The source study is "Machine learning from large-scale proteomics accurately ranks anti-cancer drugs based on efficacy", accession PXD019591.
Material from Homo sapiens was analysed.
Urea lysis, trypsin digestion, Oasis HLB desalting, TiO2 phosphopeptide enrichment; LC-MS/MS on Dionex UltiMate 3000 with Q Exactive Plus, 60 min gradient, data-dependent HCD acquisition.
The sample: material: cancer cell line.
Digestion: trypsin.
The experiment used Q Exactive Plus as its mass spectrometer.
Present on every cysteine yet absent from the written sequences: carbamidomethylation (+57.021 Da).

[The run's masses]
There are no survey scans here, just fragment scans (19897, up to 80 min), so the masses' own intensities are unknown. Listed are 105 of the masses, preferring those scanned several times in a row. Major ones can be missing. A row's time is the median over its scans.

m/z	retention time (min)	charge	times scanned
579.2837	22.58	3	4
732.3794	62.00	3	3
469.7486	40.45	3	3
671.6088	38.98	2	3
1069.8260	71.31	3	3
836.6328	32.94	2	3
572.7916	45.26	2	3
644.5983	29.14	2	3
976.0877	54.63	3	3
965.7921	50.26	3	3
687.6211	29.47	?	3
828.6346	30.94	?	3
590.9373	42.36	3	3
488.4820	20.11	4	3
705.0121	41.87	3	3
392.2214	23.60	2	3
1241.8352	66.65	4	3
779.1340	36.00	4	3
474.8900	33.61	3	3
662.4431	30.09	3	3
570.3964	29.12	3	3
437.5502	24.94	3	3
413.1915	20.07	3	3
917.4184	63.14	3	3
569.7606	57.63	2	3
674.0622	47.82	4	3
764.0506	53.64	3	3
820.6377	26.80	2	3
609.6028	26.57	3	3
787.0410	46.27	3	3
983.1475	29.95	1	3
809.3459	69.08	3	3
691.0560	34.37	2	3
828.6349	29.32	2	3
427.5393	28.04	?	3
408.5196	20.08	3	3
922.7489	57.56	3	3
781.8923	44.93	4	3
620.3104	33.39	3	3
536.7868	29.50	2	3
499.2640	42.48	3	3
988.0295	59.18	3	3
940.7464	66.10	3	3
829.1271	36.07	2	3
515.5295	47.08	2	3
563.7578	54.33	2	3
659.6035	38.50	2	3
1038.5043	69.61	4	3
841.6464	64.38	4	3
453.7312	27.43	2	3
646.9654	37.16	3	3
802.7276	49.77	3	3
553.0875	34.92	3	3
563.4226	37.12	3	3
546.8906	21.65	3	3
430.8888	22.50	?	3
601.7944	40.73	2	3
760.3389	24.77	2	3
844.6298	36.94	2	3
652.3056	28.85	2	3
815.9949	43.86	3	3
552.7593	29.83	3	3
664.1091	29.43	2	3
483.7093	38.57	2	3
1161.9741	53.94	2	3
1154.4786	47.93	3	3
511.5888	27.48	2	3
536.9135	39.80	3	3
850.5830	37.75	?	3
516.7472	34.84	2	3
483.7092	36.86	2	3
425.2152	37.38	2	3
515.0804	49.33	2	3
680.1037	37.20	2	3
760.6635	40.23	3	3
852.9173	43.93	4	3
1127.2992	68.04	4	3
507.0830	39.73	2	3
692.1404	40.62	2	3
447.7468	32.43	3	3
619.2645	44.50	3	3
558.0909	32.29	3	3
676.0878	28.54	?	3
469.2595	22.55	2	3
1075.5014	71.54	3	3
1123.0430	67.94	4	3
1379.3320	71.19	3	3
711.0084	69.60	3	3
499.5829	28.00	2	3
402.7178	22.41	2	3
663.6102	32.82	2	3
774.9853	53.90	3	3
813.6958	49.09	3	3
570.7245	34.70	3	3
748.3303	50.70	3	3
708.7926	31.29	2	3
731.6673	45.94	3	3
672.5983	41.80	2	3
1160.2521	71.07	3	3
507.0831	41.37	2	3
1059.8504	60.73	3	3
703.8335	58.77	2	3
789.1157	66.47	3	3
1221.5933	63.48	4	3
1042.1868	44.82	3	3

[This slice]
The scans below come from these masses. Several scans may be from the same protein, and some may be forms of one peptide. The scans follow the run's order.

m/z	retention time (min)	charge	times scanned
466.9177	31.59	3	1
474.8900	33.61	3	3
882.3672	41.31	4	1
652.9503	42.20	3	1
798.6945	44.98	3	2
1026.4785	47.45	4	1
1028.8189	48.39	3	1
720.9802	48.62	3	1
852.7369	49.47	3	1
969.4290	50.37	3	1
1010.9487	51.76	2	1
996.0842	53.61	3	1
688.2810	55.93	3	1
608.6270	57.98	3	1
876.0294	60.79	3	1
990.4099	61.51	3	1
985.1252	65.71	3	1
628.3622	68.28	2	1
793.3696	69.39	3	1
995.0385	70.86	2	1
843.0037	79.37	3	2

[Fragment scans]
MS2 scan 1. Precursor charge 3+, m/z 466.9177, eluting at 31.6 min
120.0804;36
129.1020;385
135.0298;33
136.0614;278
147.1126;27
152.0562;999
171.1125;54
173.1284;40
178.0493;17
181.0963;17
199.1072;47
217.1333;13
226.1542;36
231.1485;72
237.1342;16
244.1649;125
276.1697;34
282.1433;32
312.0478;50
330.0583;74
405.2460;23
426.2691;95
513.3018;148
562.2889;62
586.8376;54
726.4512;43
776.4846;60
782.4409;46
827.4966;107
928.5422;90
Peak annotations:
| m/z | ion |
|---|---|
| 147.1126 | y1 +K |
| 244.1649 | y2 +P |
| 562.2889 | y10^2 |
| 276.1697 | b2 +KF |
| 129.1020 | y1-18 |
| 226.1542 | y2-18 |
| 426.2691 | y4-98 |
| 726.4512 | y7-98 |
| 827.4966 | y8-98 |
| 928.5422 | y9-98 |
| 513.3018 | y10-98^2 |
| 586.8376 | y11-98^2 |
| 120.0804 | immonium F |
Proposed peptide: KFPTTATKIS[Phospho]PK 95%
Source protein: Protein phosphatase 1 regulatory subunit 12A (PPP1R12A, O14974)

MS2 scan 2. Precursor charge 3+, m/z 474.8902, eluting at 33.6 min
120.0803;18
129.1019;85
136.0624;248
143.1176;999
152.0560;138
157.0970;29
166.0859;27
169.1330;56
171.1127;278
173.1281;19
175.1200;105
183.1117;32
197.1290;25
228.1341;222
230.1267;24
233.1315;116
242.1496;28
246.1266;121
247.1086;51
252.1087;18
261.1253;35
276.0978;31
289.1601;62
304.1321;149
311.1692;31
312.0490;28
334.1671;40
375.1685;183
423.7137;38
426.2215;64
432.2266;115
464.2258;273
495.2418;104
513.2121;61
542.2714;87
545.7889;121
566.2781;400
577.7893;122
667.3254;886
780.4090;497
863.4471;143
Peak annotations:
| m/z | ion |
|---|---|
| 175.1200 | y1 +R |
| 289.1601 | y2 +N |
| 426.2215 | y3 +H |
| 513.2121 | y8^2 |
| 171.1127 | b2 +AV |
| 242.1496 | b3 +A |
| 495.2418 | y4-98 |
| 566.2781 | y5-98 |
| 667.3254 | y6-98 |
| 334.1671 | y6-98^2 |
| 780.4090 | y7-98 |
| 464.2258 | y8-98^2 |
| 542.2714 | y10-98^2 |
| 577.7893 | y11-98^2 |
| 143.1176 | a2 |
| 129.1019 | GV-28 internal |
| 157.0970 | GV internal |
| 228.1341 | VAG internal |
| 233.1315 | M[Oxidation]I-28 internal |
| 247.1086 | VM[Oxidation] internal |
| 252.1087 | HN internal |
| 261.1253 | M[Oxidation]I internal |
| 304.1321 | GVM[Oxidation] internal |
| 375.1685 | AGVM[Oxidation] internal |
Proposed peptide: AVAGVM[Oxidation]ITAS[Phospho]HNR 98%
Source protein: Glucose 1,6-bisphosphate synthase (PGM2L1, Q6PCE3)

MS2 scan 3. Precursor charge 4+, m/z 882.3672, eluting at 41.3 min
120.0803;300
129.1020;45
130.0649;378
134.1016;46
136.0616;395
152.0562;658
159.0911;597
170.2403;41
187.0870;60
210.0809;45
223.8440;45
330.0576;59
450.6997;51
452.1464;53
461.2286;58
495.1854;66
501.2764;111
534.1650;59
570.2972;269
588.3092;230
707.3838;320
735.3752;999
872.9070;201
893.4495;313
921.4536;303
Peak annotations:
| m/z | ion |
|---|---|
| 501.2764 | b5 |
| 588.3092 | b6 +S |
| 735.3752 | b7 +F |
| 921.4536 | b8 +W |
| 461.2286 | b8^2 |
| 129.1020 | y1-18 |
| 570.2972 | b6-18 |
| 707.3838 | a7 |
| 120.0803 | immonium F |
| 159.0911 | immonium W |
Proposed peptide: RSTGVSFWTQDSDENEQEQQSDTEEGS[Phospho]NKK 20% or RSTGVSFWTQDSDENEQEQQS[Phospho]DTEEGSNKK 15% or RSTGVSFWTQDS[Phospho]DENEQEQQSDTEEGSNKK 10% or RSTGVSFWTQDSDENEQEQQSDT[Phospho]EEGSNKK 10%
Source protein: Protein phosphatase 1 regulatory subunit 12A (PPP1R12A, O14974), if the peptide is right

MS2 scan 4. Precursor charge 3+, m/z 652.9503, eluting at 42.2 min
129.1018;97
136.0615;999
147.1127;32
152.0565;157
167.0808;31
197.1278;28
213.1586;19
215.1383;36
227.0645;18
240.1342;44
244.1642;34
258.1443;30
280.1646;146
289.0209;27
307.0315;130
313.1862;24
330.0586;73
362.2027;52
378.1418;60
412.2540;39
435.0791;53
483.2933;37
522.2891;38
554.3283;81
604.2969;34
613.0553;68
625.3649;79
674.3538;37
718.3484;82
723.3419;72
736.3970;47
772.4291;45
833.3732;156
Peak annotations:
| m/z | ion |
|---|---|
| 147.1127 | y1 +K |
| 362.2027 | y3 +SQ |
| 718.3484 | y6 +NNQ |
| 833.3732 | y7 +D |
| 378.1418 | b3 +S[Phospho]PL |
| 129.1018 | y1-18 |
| 258.1443 | y2-17 |
| 167.0808 | b2-98 |
| 280.1646 | b3-98 |
| 522.2891 | b5-98 |
Proposed peptide: S[Phospho]PLIESTANMDNNQSQK 99%
Source protein: Protein phosphatase 1 regulatory subunit 12A (PPP1R12A, O14974)

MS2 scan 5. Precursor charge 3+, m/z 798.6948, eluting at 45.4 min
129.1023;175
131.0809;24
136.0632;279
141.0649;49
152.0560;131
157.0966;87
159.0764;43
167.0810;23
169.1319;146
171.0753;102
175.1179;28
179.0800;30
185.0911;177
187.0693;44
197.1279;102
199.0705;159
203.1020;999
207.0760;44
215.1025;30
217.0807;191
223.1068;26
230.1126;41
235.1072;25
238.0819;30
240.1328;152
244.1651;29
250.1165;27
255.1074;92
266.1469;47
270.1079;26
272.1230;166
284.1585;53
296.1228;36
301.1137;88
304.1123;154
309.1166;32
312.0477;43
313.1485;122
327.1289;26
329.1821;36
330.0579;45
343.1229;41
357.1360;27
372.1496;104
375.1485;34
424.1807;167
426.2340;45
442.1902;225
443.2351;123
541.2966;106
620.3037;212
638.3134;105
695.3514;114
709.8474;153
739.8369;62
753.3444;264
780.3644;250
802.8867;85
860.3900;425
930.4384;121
Peak annotations:
| m/z | ion |
|---|---|
| 203.1020 | y2 +SP |
| 157.0966 | b2 +VG |
| 272.1230 | b3 +D |
| 753.3444 | b15^2 |
| 802.8867 | b16^2 +V |
| 860.3900 | b17^2 +D |
| 185.0911 | y2-18 |
| 442.1902 | b5-98 |
| 638.3134 | b7-98 |
| 129.1023 | a2 |
| 230.1126 | SAA internal |
| 266.1469 | PVS-18 internal |
| 284.1585 | PVS internal |
| 301.1137 | DAN internal |
| 304.1123 | SES internal |
| 329.1821 | VSAA internal |
| 372.1496 | DANA internal |
| 375.1485 | ASES internal |
| 426.2340 | PVSAA internal |
| 541.2966 | PVSEK internal |
Proposed peptide: VGDST[Phospho]PVSEKPVSAAVDANASESP 45% or VGDS[Phospho]TPVSEKPVSAAVDANASESP 25% or VGDSTPVSEKPVS[Phospho]AAVDANASESP 10% or VGDSTPVS[Phospho]EKPVSAAVDANASESP 5%
Source protein: Golgi reassembly-stacking protein 2 (GORASP2, Q9H8Y8)

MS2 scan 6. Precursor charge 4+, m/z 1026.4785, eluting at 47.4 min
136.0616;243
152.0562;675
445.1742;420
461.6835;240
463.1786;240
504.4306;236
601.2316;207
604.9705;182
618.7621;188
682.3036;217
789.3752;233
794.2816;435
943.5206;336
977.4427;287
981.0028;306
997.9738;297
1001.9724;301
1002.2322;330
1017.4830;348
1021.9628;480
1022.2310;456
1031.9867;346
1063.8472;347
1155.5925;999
Peak annotations:
| m/z | ion |
|---|---|
| 943.5206 | y9 |
| 1155.5925 | y11 +PD |
| 1031.9867 | y19^2 |
| 463.1786 | b4 |
| 445.1742 | b4-18 |
| 1001.9724 | precursor-98^4 |
| 1021.9628 | precursor-18^4 |
| 1022.2310 | precursor-17^4 |
| 1002.2322 | precursor-98^4+i |
Proposed peptide: ETMTIENPKLEDTAGDTGHSSLEAPRS[Phospho]PDTLAPVASER 40% or ETMTIENPKLEDTAGDTGHSS[Phospho]LEAPRSPDTLAPVASER 5% or ETMTIENPKLEDTAGDTGHS[Phospho]SLEAPRSPDTLAPVASER 5%
Source protein: CBP80/20-dependent translation initiation factor (CTIF, O43310), if the peptide is right

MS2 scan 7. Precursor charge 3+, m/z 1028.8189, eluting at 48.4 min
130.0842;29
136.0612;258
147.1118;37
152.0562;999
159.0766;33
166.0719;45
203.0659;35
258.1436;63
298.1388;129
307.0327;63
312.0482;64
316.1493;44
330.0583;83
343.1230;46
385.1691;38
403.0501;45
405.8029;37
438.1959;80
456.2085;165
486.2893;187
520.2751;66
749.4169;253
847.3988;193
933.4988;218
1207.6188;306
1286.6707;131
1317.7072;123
Peak annotations:
| m/z | ion |
|---|---|
| 147.1118 | y1 +K |
| 486.2893 | y4 +PLE |
| 847.3988 | y7 +PPS[Phospho] |
| 203.0659 | b2 +DS |
| 316.1493 | b3 +I |
| 130.0842 | y1-17 |
| 258.1436 | y2-18 |
| 749.4169 | y7-98 |
| 933.4988 | y9-98 |
| 1317.7072 | y13-98 |
| 298.1388 | b3-18 |
| 385.1691 | b4-18 |
| 456.2085 | b5-18 |
| 159.0766 | SA internal |
Proposed peptide: DSISAVSSEKVS[Phospho]PSKSPSLSPSPPS[Phospho]PLEK 30% or DSISAVSSEKVSPSKS[Phospho]PSLSPSPPS[Phospho]PLEK 20% or DSISAVSSEKVSPSKSPSLS[Phospho]PSPPS[Phospho]PLEK 5% or DSISAVSSEKVSPS[Phospho]KSPSLSPSPPS[Phospho]PLEK 5%
Source protein: Microtubule-associated protein 1B (MAP1B, P46821), if the peptide is right

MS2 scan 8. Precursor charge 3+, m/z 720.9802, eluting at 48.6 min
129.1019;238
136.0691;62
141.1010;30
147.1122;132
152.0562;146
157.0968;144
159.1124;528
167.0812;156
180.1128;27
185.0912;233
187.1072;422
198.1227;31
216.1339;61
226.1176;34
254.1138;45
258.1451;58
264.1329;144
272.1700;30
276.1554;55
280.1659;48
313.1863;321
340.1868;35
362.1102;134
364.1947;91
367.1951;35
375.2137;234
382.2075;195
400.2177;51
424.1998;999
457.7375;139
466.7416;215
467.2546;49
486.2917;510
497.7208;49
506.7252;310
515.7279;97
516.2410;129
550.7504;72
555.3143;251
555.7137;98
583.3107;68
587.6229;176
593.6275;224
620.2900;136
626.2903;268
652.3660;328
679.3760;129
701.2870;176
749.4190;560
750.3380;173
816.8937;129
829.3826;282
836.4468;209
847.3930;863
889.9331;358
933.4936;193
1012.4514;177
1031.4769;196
Peak annotations:
| m/z | ion |
|---|---|
| 147.1122 | y1 +K |
| 276.1554 | y2 +E |
| 486.2917 | y4 +PL |
| 750.3380 | y6 +PS[Phospho] |
| 847.3930 | y7 +P |
| 424.1998 | y7^2 |
| 1031.4769 | y9 +PS |
| 516.2410 | y9^2 |
| 187.1072 | b2 +VS |
| 129.1019 | y1-18 |
| 258.1451 | y2-18 |
| 555.3143 | y5-98 |
| 652.3660 | y6-98 |
| 749.4190 | y7-98 |
| 829.3826 | y7-18 |
| 375.2137 | y7-98^2 |
| 836.4468 | y8-98 |
| 933.4936 | y9-98 |
| 467.2546 | y9-98^2 |
| 550.7504 | y10-98^2 |
| 159.1124 | a2 |
| 157.0968 | SP-28 internal |
| 167.0812 | SP-18 internal |
| 185.0912 | SP internal |
| 198.1227 | SK-18 internal |
| 216.1339 | SK internal |
| 313.1863 | PSK internal |
| 340.1868 | PLE internal |
| 362.1102 | PPS[Phospho] internal |
| 400.2177 | SPSK internal |
| 701.2870 | PPS[Phospho]PLE internal |
Proposed peptide: VSPSKS[Phospho]PSLS[Phospho]PSPPS[Phospho]PLEK 60% or VSPS[Phospho]KSPSLS[Phospho]PSPPS[Phospho]PLEK 10% or VSPSKSPS[Phospho]LS[Phospho]PSPPS[Phospho]PLEK 10% or VS[Phospho]PSKSPSLS[Phospho]PSPPS[Phospho]PLEK 5%
Source protein: Microtubule-associated protein 1B (MAP1B, P46821)

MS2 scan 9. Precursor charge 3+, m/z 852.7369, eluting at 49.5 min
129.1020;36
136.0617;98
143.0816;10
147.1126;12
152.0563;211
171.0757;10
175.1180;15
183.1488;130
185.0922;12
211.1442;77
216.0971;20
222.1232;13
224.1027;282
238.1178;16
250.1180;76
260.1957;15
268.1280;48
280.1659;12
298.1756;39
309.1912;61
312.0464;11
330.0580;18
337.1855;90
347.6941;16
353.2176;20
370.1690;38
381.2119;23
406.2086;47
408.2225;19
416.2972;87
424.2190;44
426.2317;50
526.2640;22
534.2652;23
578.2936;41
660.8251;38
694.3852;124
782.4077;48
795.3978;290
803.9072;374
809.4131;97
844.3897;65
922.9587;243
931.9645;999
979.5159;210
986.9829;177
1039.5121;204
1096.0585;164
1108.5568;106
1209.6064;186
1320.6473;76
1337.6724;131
Peak annotations:
| m/z | ion |
|---|---|
| 147.1126 | y1 +K |
| 260.1957 | y2 +L |
| 416.2972 | y3 +R |
| 694.3852 | y5 +YD |
| 347.6941 | y5^2 |
| 809.4131 | y6 +D |
| 979.5159 | y8 +GL |
| 1108.5568 | y9 +E |
| 1209.6064 | y10 +T |
| 1337.6724 | y11 +Q |
| 931.9645 | y17^2 |
| 1039.5121 | y19^2 +SQ |
| 1096.0585 | y20^2 +L |
| 129.1020 | y1-18 |
| 1320.6473 | y11-17 |
| 660.8251 | y11-17^2 |
| 795.3978 | y14-18^2 |
| 922.9587 | y17-18^2 |
| 986.9829 | y18-18^2 |
| 171.0757 | b2-98 |
| 268.1280 | b3-98 |
| 381.2119 | b4-98 |
| 183.1488 | PL-28 internal |
| 185.0922 | PS internal |
| 211.1442 | PL internal |
| 216.0971 | SQ internal |
| 280.1659 | PLS-18 internal |
| 298.1756 | PLS internal |
| 370.1690 | PSAN internal |
| 426.2317 | PLSQ internal |
| 526.2640 | PSANGV internal |
Proposed peptide: ST[Phospho]PLSQPSANGVQTEGLDYDRLK 85% or S[Phospho]TPLSQPSANGVQTEGLDYDRLK 15%
Source protein: Protein enabled homolog (ENAH, Q8N8S7)

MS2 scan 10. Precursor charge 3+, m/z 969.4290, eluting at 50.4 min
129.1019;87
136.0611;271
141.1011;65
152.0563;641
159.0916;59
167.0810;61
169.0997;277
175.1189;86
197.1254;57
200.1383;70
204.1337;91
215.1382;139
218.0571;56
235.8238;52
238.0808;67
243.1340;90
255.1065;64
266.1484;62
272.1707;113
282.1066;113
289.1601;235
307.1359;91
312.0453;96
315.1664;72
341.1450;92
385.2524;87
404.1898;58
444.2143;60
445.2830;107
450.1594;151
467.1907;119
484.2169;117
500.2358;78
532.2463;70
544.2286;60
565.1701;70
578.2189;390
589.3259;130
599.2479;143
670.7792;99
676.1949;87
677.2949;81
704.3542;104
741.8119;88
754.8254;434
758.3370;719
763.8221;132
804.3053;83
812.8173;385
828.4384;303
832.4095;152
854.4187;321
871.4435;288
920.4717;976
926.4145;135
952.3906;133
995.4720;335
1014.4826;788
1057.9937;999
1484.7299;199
Peak annotations:
| m/z | ion |
|---|---|
| 204.1337 | y2 +GK |
| 589.3259 | y5 +KQE |
| 704.3542 | y6 +D |
| 832.4095 | y7 +Q |
| 995.4720 | y8 +Y |
| 1484.7299 | y13 |
| 1014.4826 | y18^2 |
| 1057.9937 | y19^2 +S |
| 565.1701 | b5 |
| 129.1019 | y1-18 |
| 315.1664 | y3-18 |
| 444.2143 | y4-17 |
| 255.1065 | b3-98 |
| 467.1907 | b5-98 |
| 676.1949 | b6-17 |
| 341.1450 | PDQ internal |
Proposed peptide: QGS[Phospho]PDQVSPVSEMTSTSLYQDKQEGK 90%
Source protein: Microtubule-associated protein 1B (MAP1B, P46821)

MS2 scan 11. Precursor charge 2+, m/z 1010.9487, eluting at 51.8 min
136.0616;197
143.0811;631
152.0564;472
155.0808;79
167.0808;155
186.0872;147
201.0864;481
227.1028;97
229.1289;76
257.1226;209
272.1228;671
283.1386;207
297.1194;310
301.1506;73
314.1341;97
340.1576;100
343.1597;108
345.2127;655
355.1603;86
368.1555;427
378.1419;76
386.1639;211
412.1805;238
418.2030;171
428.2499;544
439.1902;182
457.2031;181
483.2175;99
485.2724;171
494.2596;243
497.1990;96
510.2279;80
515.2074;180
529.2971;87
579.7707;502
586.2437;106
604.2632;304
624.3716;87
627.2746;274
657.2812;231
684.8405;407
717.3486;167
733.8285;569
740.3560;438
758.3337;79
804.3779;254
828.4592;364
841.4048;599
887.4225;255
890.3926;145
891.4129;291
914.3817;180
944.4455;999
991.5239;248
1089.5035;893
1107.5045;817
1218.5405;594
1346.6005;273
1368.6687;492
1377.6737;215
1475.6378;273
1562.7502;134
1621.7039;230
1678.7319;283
Peak annotations:
| m/z | ion |
|---|---|
| 345.2127 | y3 +PTK |
| 627.2746 | y5 +TT[Phospho] |
| 740.3560 | y6 +L |
| 887.4225 | y7 +F |
| 944.4455 | y8 +G |
| 1107.5045 | y9 +Y |
| 1621.7039 | y14 |
| 1678.7319 | y15 +G |
| 143.0811 | b2 +AA |
| 272.1228 | b3 +E |
| 343.1597 | b4 +A |
| 457.2031 | b6 +GG |
| 657.2812 | b8 +AE |
| 914.3817 | b10 +EQ |
| 428.2499 | y4-98 |
| 529.2971 | y5-98 |
| 1089.5035 | y9-18 |
| 1218.5405 | y10-17 |
| 1346.6005 | y11-18 |
| 1475.6378 | y12-18 |
| 439.1902 | b6-18 |
| 510.2279 | b7-18 |
| 186.0872 | AGG internal |
| 201.0864 | AE internal |
| 257.1226 | AGGA internal |
Proposed peptide: AAEAGGAEEQYGFLTT[Phospho]PTK 98%
Source protein: Microtubule-associated protein 1B (MAP1B, P46821)

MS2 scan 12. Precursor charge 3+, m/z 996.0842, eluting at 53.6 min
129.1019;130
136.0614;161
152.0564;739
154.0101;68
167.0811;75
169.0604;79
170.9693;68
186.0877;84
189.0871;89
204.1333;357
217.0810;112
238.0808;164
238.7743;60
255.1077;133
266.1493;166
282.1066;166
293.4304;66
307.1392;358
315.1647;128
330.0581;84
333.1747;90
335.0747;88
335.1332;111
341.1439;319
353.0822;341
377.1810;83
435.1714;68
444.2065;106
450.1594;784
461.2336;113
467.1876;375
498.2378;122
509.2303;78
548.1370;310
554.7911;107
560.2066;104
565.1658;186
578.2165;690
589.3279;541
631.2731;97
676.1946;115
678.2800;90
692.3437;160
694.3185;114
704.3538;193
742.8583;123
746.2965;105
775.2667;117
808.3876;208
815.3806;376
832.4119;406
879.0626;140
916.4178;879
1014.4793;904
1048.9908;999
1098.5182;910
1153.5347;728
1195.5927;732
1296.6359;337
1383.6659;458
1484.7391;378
Compared with scan 10, the neutral mass is about 79.97 Da heavier. Shared peaks include that scan's b5, y2, y5, y6, y7 and y18^2.
Peak annotations:
| m/z | ion |
|---|---|
| 204.1333 | y2 +GK |
| 333.1747 | y3 +E |
| 461.2336 | y4 +Q |
| 589.3279 | y5 +K |
| 704.3538 | y6 +D |
| 832.4119 | y7 +Q |
| 498.2378 | y8^2 +Y |
| 554.7911 | y9^2 +L |
| 1195.5927 | y10 +S |
| 1296.6359 | y11 +T |
| 1383.6659 | y12 +S |
| 692.3437 | y12^2 |
| 742.8583 | y13^2 +T |
| 808.3876 | y14^2 +M |
| 916.4178 | y16^2 +SE |
| 1014.4793 | y18^2 +PV |
| 186.0877 | b2 +QG |
| 353.0822 | b3 +S[Phospho] |
| 565.1658 | b5 +PD |
| 129.1019 | y1-18 |
| 315.1647 | y3-18 |
| 444.2065 | y4-17 |
| 815.3806 | y7-17 |
| 1048.9908 | y19-98^2 |
| 1098.5182 | y20-98^2 |
| 169.0604 | b2-17 |
| 255.1077 | b3-98 |
| 335.0747 | b3-18 |
| 467.1876 | b5-98 |
| 548.1370 | b5-17 |
| 676.1946 | b6-17 |
| 694.3185 | b7-98 |
| 775.2667 | b7-17 |
| 189.0871 | TS internal |
| 217.0810 | SE internal |
| 341.1439 | PDQ internal |
Proposed peptide: QGS[Phospho]PDQVS[Phospho]PVSEMTSTSLYQDKQEGK 99%
Source protein: Microtubule-associated protein 1B (MAP1B, P46821)

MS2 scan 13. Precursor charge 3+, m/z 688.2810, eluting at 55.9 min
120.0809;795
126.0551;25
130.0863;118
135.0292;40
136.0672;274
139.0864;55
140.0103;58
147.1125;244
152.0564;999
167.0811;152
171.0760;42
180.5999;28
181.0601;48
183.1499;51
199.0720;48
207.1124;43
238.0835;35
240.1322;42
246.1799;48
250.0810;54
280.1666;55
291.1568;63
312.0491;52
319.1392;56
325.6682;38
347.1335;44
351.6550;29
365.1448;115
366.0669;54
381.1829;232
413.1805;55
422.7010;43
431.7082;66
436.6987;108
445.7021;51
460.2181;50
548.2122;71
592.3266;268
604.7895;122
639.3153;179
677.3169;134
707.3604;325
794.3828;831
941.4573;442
Peak annotations:
| m/z | ion |
|---|---|
| 147.1125 | y1 +K |
| 246.1799 | y2 +V |
| 592.3266 | y6 |
| 707.3604 | y7 +D |
| 794.3828 | y8 +S |
| 941.4573 | y9 +F |
| 130.0863 | y1-17 |
| 604.7895 | y12-98^2 |
| 199.0720 | b2-18 |
| 366.0669 | b3-18 |
| 120.0809 | immonium F |
Proposed peptide: ESS[Phospho]PLYS[Phospho]PTFSDSTSAVK 60% or ES[Phospho]SPLYS[Phospho]PTFSDSTSAVK 20%
Source protein: Microtubule-associated protein 1B (MAP1B, P46821)

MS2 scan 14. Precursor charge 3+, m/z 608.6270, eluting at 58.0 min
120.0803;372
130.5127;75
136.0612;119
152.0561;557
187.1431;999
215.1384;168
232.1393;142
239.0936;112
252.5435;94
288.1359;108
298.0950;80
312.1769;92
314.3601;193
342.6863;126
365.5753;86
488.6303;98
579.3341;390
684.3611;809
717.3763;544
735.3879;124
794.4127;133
Peak annotations:
| m/z | ion |
|---|---|
| 232.1393 | y2 +GR |
| 579.3341 | y5 +PHL |
| 215.1384 | b2 +TL |
| 735.3879 | y7-98 |
| 187.1431 | a2 |
| 120.0803 | immonium F |
Proposed peptide: TLSDFNSLISS[Phospho]PHLGR 60% or TLSDFNSLIS[Phospho]SPHLGR 25%
Source protein: Tubby-related protein 4 (TULP4, Q9NRJ4)

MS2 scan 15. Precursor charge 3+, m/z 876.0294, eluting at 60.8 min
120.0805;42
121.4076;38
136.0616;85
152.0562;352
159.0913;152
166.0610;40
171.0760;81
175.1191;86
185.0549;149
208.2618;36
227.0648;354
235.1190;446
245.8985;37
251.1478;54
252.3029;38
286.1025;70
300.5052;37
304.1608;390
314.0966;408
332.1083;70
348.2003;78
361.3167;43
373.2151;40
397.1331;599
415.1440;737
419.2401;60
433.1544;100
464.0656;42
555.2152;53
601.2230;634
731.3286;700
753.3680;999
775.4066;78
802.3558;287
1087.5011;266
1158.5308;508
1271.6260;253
Peak annotations:
| m/z | ion |
|---|---|
| 175.1191 | y1 +R |
| 304.1608 | y2 +E |
| 731.3286 | y6 |
| 802.3558 | y14^2 |
| 332.1083 | b3 +[Acetyl]-SDS |
| 433.1544 | b4 +T |
| 1087.5011 | y10-98 |
| 1158.5308 | y11-98 |
| 1271.6260 | y12-98 |
| 753.3680 | y14-98^2 |
| 227.0648 | b2-18 |
| 314.0966 | b3-18 |
| 415.1440 | b4-18 |
| 601.2230 | b5-18 |
| 235.1190 | PH internal |
| 251.1478 | HL internal |
| 348.2003 | PHL internal |
| 419.2401 | PHLA internal |
| 159.0913 | immonium W |
Proposed peptide: [Acetyl]-SDSTWMSADPHLASSLS[Phospho]PSQDER 70% or [Acetyl]-SDSTWMSADPHLASS[Phospho]LSPSQDER 10% or [Acetyl]-SDSTWMSADPHLAS[Phospho]SLSPSQDER 10%
Source protein: Nucleolar protein 4-like (NOL4L, Q96MY1)

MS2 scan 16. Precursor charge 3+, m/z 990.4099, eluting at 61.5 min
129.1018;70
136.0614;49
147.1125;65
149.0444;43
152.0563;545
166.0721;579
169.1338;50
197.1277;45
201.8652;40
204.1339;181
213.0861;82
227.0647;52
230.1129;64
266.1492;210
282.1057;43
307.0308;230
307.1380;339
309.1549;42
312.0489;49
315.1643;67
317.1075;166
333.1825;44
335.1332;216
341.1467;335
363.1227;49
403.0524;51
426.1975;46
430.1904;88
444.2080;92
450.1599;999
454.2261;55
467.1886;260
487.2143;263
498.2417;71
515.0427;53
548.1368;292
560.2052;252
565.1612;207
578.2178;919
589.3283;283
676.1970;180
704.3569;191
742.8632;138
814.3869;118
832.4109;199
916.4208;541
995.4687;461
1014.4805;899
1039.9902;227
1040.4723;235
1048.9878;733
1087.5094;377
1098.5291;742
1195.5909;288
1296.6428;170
Compared with scan 12, the neutral mass is about 17.02 Da lighter. The peaks in common include that scan's y6, y7, y8^2, y10, y11, y13^2, y16^2 and y18^2. Shifted by that mass: scan 12's b5 to 548.1368.
Peak annotations:
| m/z | ion |
|---|---|
| 147.1125 | y1 +K |
| 204.1339 | y2 +G |
| 589.3283 | y5 +KQE |
| 704.3569 | y6 +D |
| 832.4109 | y7 +Q |
| 995.4687 | y8 +Y |
| 498.2417 | y8^2 |
| 1195.5909 | y10 +SL |
| 1296.6428 | y11 +T |
| 742.8632 | y13^2 +TS |
| 916.4208 | y16^2 +SEM |
| 1014.4805 | y18^2 +PV |
| 548.1368 | b5 |
| 676.1970 | b6 +Q |
| 129.1018 | y1-18 |
| 315.1643 | y3-18 |
| 444.2080 | y4-17 |
| 1048.9878 | y19-98^2 |
| 1098.5291 | y20-98^2 |
| 335.1332 | b4-98 |
| 450.1599 | b5-98 |
| 578.2178 | b6-98 |
| 169.1338 | PV-28 internal |
| 197.1277 | PV internal |
| 213.0861 | PD internal |
| 341.1467 | PDQ internal |
Proposed peptide: [Gln->pyro-Glu]-QGS[Phospho]PDQVS[Phospho]PVSEMTSTSLYQDKQEGK 99%
Source protein: Microtubule-associated protein 1B (MAP1B, P46821)

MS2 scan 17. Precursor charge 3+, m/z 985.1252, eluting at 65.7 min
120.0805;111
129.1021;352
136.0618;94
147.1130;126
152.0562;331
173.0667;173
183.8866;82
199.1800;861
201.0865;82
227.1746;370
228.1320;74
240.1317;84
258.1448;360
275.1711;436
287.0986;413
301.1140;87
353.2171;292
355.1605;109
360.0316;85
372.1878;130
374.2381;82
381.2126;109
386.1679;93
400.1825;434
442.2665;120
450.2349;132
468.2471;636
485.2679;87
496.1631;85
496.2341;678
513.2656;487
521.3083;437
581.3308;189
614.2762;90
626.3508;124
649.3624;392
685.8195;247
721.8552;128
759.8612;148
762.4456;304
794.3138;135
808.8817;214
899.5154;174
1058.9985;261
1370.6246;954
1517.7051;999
Peak annotations:
| m/z | ion |
|---|---|
| 147.1130 | y1 +K |
| 275.1711 | y2 +Q |
| 374.2381 | y3 +V |
| 521.3083 | y4 +F |
| 649.3624 | y5 +Q |
| 762.4456 | y6 +I |
| 899.5154 | y7 +H |
| 227.1746 | b2 +LL |
| 513.2656 | b5 +DGN |
| 626.3508 | b6 +L |
| 129.1021 | y1-18 |
| 258.1448 | y2-17 |
| 614.2762 | y10-17^2 |
| 1370.6246 | y12-98 |
| 685.8195 | y12-98^2 |
| 1517.7051 | y13-98 |
| 808.8817 | y14-98^2 |
| 381.2126 | b4-18 |
| 496.2341 | b5-17 |
| 199.1800 | a2 |
| 485.2679 | a5 |
| 201.0865 | AE internal |
| 228.1320 | NL internal |
| 287.0986 | DGN internal |
| 301.1140 | DGQ internal |
| 386.1679 | GQAE internal |
| 400.1825 | LDGN internal |
| 120.0805 | immonium F |
Proposed peptide: LLDGNLLDGQAEVFGS[Phospho]DDDHIQFVQK 99%
Source protein: Influenza virus NS1A-binding protein (IVNS1ABP, Q9Y6Y0)

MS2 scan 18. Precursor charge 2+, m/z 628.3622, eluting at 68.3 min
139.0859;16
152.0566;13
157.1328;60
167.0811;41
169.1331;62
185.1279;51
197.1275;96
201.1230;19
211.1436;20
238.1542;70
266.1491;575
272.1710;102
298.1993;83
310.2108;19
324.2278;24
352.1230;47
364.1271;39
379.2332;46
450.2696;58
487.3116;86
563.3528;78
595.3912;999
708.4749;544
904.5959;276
Peak annotations:
| m/z | ion |
|---|---|
| 272.1710 | y2 +PR |
| 595.3912 | y5 +PLI |
| 298.1993 | y5^2 |
| 708.4749 | y6 +I |
| 904.5959 | y8 +PV |
| 185.1279 | b2 +AL |
| 352.1230 | b3 +S[Phospho] |
| 487.3116 | y9-98^2 |
| 450.2696 | b5-98 |
| 563.3528 | b6-98 |
| 157.1328 | a2 |
| 169.1331 | PV-28 internal |
| 197.1275 | PV internal |
| 211.1436 | IP internal |
| 310.2108 | PVI internal |
| 324.2278 | IPL internal |
| 364.1271 | S[Phospho]PV internal |
Proposed peptide: ALS[Phospho]PVIPLIPR 99%
Source protein: Histone-lysine N-methyltransferase 2D (KMT2D, O14686)

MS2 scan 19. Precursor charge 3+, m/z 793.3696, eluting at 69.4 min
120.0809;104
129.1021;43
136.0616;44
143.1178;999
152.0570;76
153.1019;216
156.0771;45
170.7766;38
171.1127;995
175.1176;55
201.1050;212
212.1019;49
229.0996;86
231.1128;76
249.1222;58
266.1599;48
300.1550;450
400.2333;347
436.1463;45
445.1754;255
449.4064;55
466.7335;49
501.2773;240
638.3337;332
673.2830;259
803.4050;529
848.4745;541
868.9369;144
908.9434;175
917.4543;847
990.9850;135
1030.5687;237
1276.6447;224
Peak annotations:
| m/z | ion |
|---|---|
| 175.1176 | y1 +R |
| 400.2333 | y3 +PQ |
| 501.2773 | y4 +T |
| 638.3337 | y5 +H |
| 848.4745 | y7 +PI |
| 171.1127 | b2 +GL |
| 300.1550 | b3 +E |
| 1030.5687 | y9-98 |
| 1276.6447 | y11-98 |
| 803.4050 | y14-98^2 |
| 868.9369 | y15-98^2 |
| 917.4543 | y16-98^2 |
| 990.9850 | y17-98^2 |
| 153.1019 | b2-18 |
| 143.1178 | a2 |
| 201.1050 | PM-28 internal |
| 229.0996 | PM internal |
| 445.1754 | PMTD internal |
| 673.2830 | PMTDLD internal |
| 120.0809 | immonium F |
Proposed peptide: GLEFPMTDLDMLS[Phospho]PIHTPQR 99%
Source protein: Target of Myb1 membrane trafficking protein (TOM1, O60784)

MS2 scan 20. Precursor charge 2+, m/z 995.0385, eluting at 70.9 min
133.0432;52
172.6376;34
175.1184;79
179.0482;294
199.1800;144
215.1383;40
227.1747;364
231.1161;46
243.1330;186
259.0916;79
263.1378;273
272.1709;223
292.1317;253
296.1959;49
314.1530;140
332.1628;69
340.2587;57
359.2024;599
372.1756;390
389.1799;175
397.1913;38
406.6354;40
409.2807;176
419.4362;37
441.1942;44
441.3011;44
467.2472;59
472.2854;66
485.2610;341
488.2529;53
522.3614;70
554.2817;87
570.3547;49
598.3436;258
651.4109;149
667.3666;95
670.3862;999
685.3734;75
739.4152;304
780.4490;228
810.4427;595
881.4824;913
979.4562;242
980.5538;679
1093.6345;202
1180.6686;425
Peak annotations:
| m/z | ion |
|---|---|
| 175.1184 | y1 +R |
| 272.1709 | y2 +P |
| 359.2024 | y3 +S |
| 472.2854 | y4 +L |
| 670.3862 | y6 +PT |
| 979.4562 | y9 +AAS[Phospho] |
| 227.1747 | b2 +II |
| 340.2587 | b3 +I |
| 598.3436 | b5 +EE |
| 810.4427 | y8-98 |
| 881.4824 | y9-98 |
| 980.5538 | y10-98 |
| 1093.6345 | y11-98 |
| 1180.6686 | y12-98 |
| 780.4490 | b7-18 |
| 199.1800 | a2 |
| 215.1383 | TL internal |
| 243.1330 | IE internal |
| 259.0916 | EE internal |
| 372.1756 | IEE internal |
| 485.2610 | IIEE internal |
Proposed peptide: IIIEELSLVAAS[Phospho]PTLSPR 99%
Source protein: Serine/threonine-protein kinase N2 (PKN2, Q16513)

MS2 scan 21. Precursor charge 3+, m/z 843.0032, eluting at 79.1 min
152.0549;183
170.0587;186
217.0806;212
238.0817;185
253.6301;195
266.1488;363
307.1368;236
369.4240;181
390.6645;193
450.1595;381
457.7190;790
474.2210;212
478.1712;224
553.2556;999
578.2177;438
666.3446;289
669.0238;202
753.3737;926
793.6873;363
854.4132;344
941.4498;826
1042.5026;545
Against scan 16, the neutral mass is about 442.22 Da lighter. Moved by the same mass: scan 16's y8 to 553.2556 (y4 here), y10 to 753.3737 (y6 here), y11 to 854.4132 (y7 here).
Peak annotations:
| m/z | ion |
|---|---|
| 553.2556 | y4 |
| 666.3446 | y5 +L |
| 753.3737 | y6 +S |
| 854.4132 | y7 +T |
| 941.4498 | y8 +S |
| 1042.5026 | y9 +T |
| 238.0817 | b3-98 |
| 450.1595 | b5-98 |
| 578.2177 | b6-98 |
| 217.0806 | SE internal |
Proposed peptide: [Gln->pyro-Glu]-QGS[Phospho]PDQVS[Phospho]PVSEMTSTSLYQDK 75% or [Gln->pyro-Glu]-QGS[Phospho]PDQVSPVS[Phospho]EMTSTSLYQDK 15%
Source protein: Microtubule-associated protein 1B (MAP1B, P46821)

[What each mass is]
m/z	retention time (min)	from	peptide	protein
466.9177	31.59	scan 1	KFPTTATKIS[Phospho]PK	PPP1R12A
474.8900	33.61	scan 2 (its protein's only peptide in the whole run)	AVAGVM[Oxidation]ITAS[Phospho]HNR	PGM2L1 (rests on one peptide)
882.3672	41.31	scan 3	RSTGVSFWTQDSDENEQEQQSDTEEGS[Phospho]NKK (only a guess)	PPP1R12A, if the peptide is right
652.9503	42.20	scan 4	S[Phospho]PLIESTANMDNNQSQK	PPP1R12A
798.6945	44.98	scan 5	VGDST[Phospho]PVSEKPVSAAVDANASESP (site uncertain)	GORASP2
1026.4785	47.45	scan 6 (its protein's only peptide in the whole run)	ETMTIENPKLEDTAGDTGHSSLEAPRS[Phospho]PDTLAPVASER (only a guess)	CTIF, if the peptide is right (rests on one peptide)
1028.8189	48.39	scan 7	DSISAVSSEKVS[Phospho]PSKSPSLSPSPPS[Phospho]PLEK (only a guess)	MAP1B, if the peptide is right
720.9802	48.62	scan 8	VSPSKS[Phospho]PSLS[Phospho]PSPPS[Phospho]PLEK (site uncertain)	MAP1B
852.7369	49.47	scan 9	ST[Phospho]PLSQPSANGVQTEGLDYDRLK (site uncertain)	ENAH
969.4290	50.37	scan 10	QGS[Phospho]PDQVSPVSEMTSTSLYQDKQEGK	MAP1B
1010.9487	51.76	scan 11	AAEAGGAEEQYGFLTT[Phospho]PTK	MAP1B
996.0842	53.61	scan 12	QGS[Phospho]PDQVS[Phospho]PVSEMTSTSLYQDKQEGK	MAP1B
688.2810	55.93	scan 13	ESS[Phospho]PLYS[Phospho]PTFSDSTSAVK (site uncertain)	MAP1B
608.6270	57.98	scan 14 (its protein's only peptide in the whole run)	TLSDFNSLISS[Phospho]PHLGR (site uncertain)	TULP4 (rests on one peptide)
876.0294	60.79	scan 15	[Acetyl]-SDSTWMSADPHLASSLS[Phospho]PSQDER (site uncertain)	NOL4L
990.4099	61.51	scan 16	[Gln->pyro-Glu]-QGS[Phospho]PDQVS[Phospho]PVSEMTSTSLYQDKQEGK	MAP1B
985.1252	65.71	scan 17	LLDGNLLDGQAEVFGS[Phospho]DDDHIQFVQK	IVNS1ABP
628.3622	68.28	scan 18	ALS[Phospho]PVIPLIPR	KMT2D
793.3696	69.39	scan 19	GLEFPMTDLDMLS[Phospho]PIHTPQR	TOM1
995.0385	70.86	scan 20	IIIEELSLVAAS[Phospho]PTLSPR	PKN2
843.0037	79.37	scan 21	[Gln->pyro-Glu]-QGS[Phospho]PDQVS[Phospho]PVSEMTSTSLYQDK (site uncertain)	MAP1B

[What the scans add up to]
- Scans 1 and 4: 2 peptides of Protein phosphatase 1 regulatory subunit 12A (PPP1R12A, O14974). These scans cover residues 299-315 and 413-424 of its 1030 residues. Scan 3 may belong here too.
- Scans 8, 10, 11, 12, 13, 16 and 21: 5 peptides of Microtubule-associated protein 1B (MAP1B, P46821). These scans cover residues 1052-1070, 1251-1269, 1436-1461 and 1791-1808 of its 2468 residues. Scan 7 may belong here too.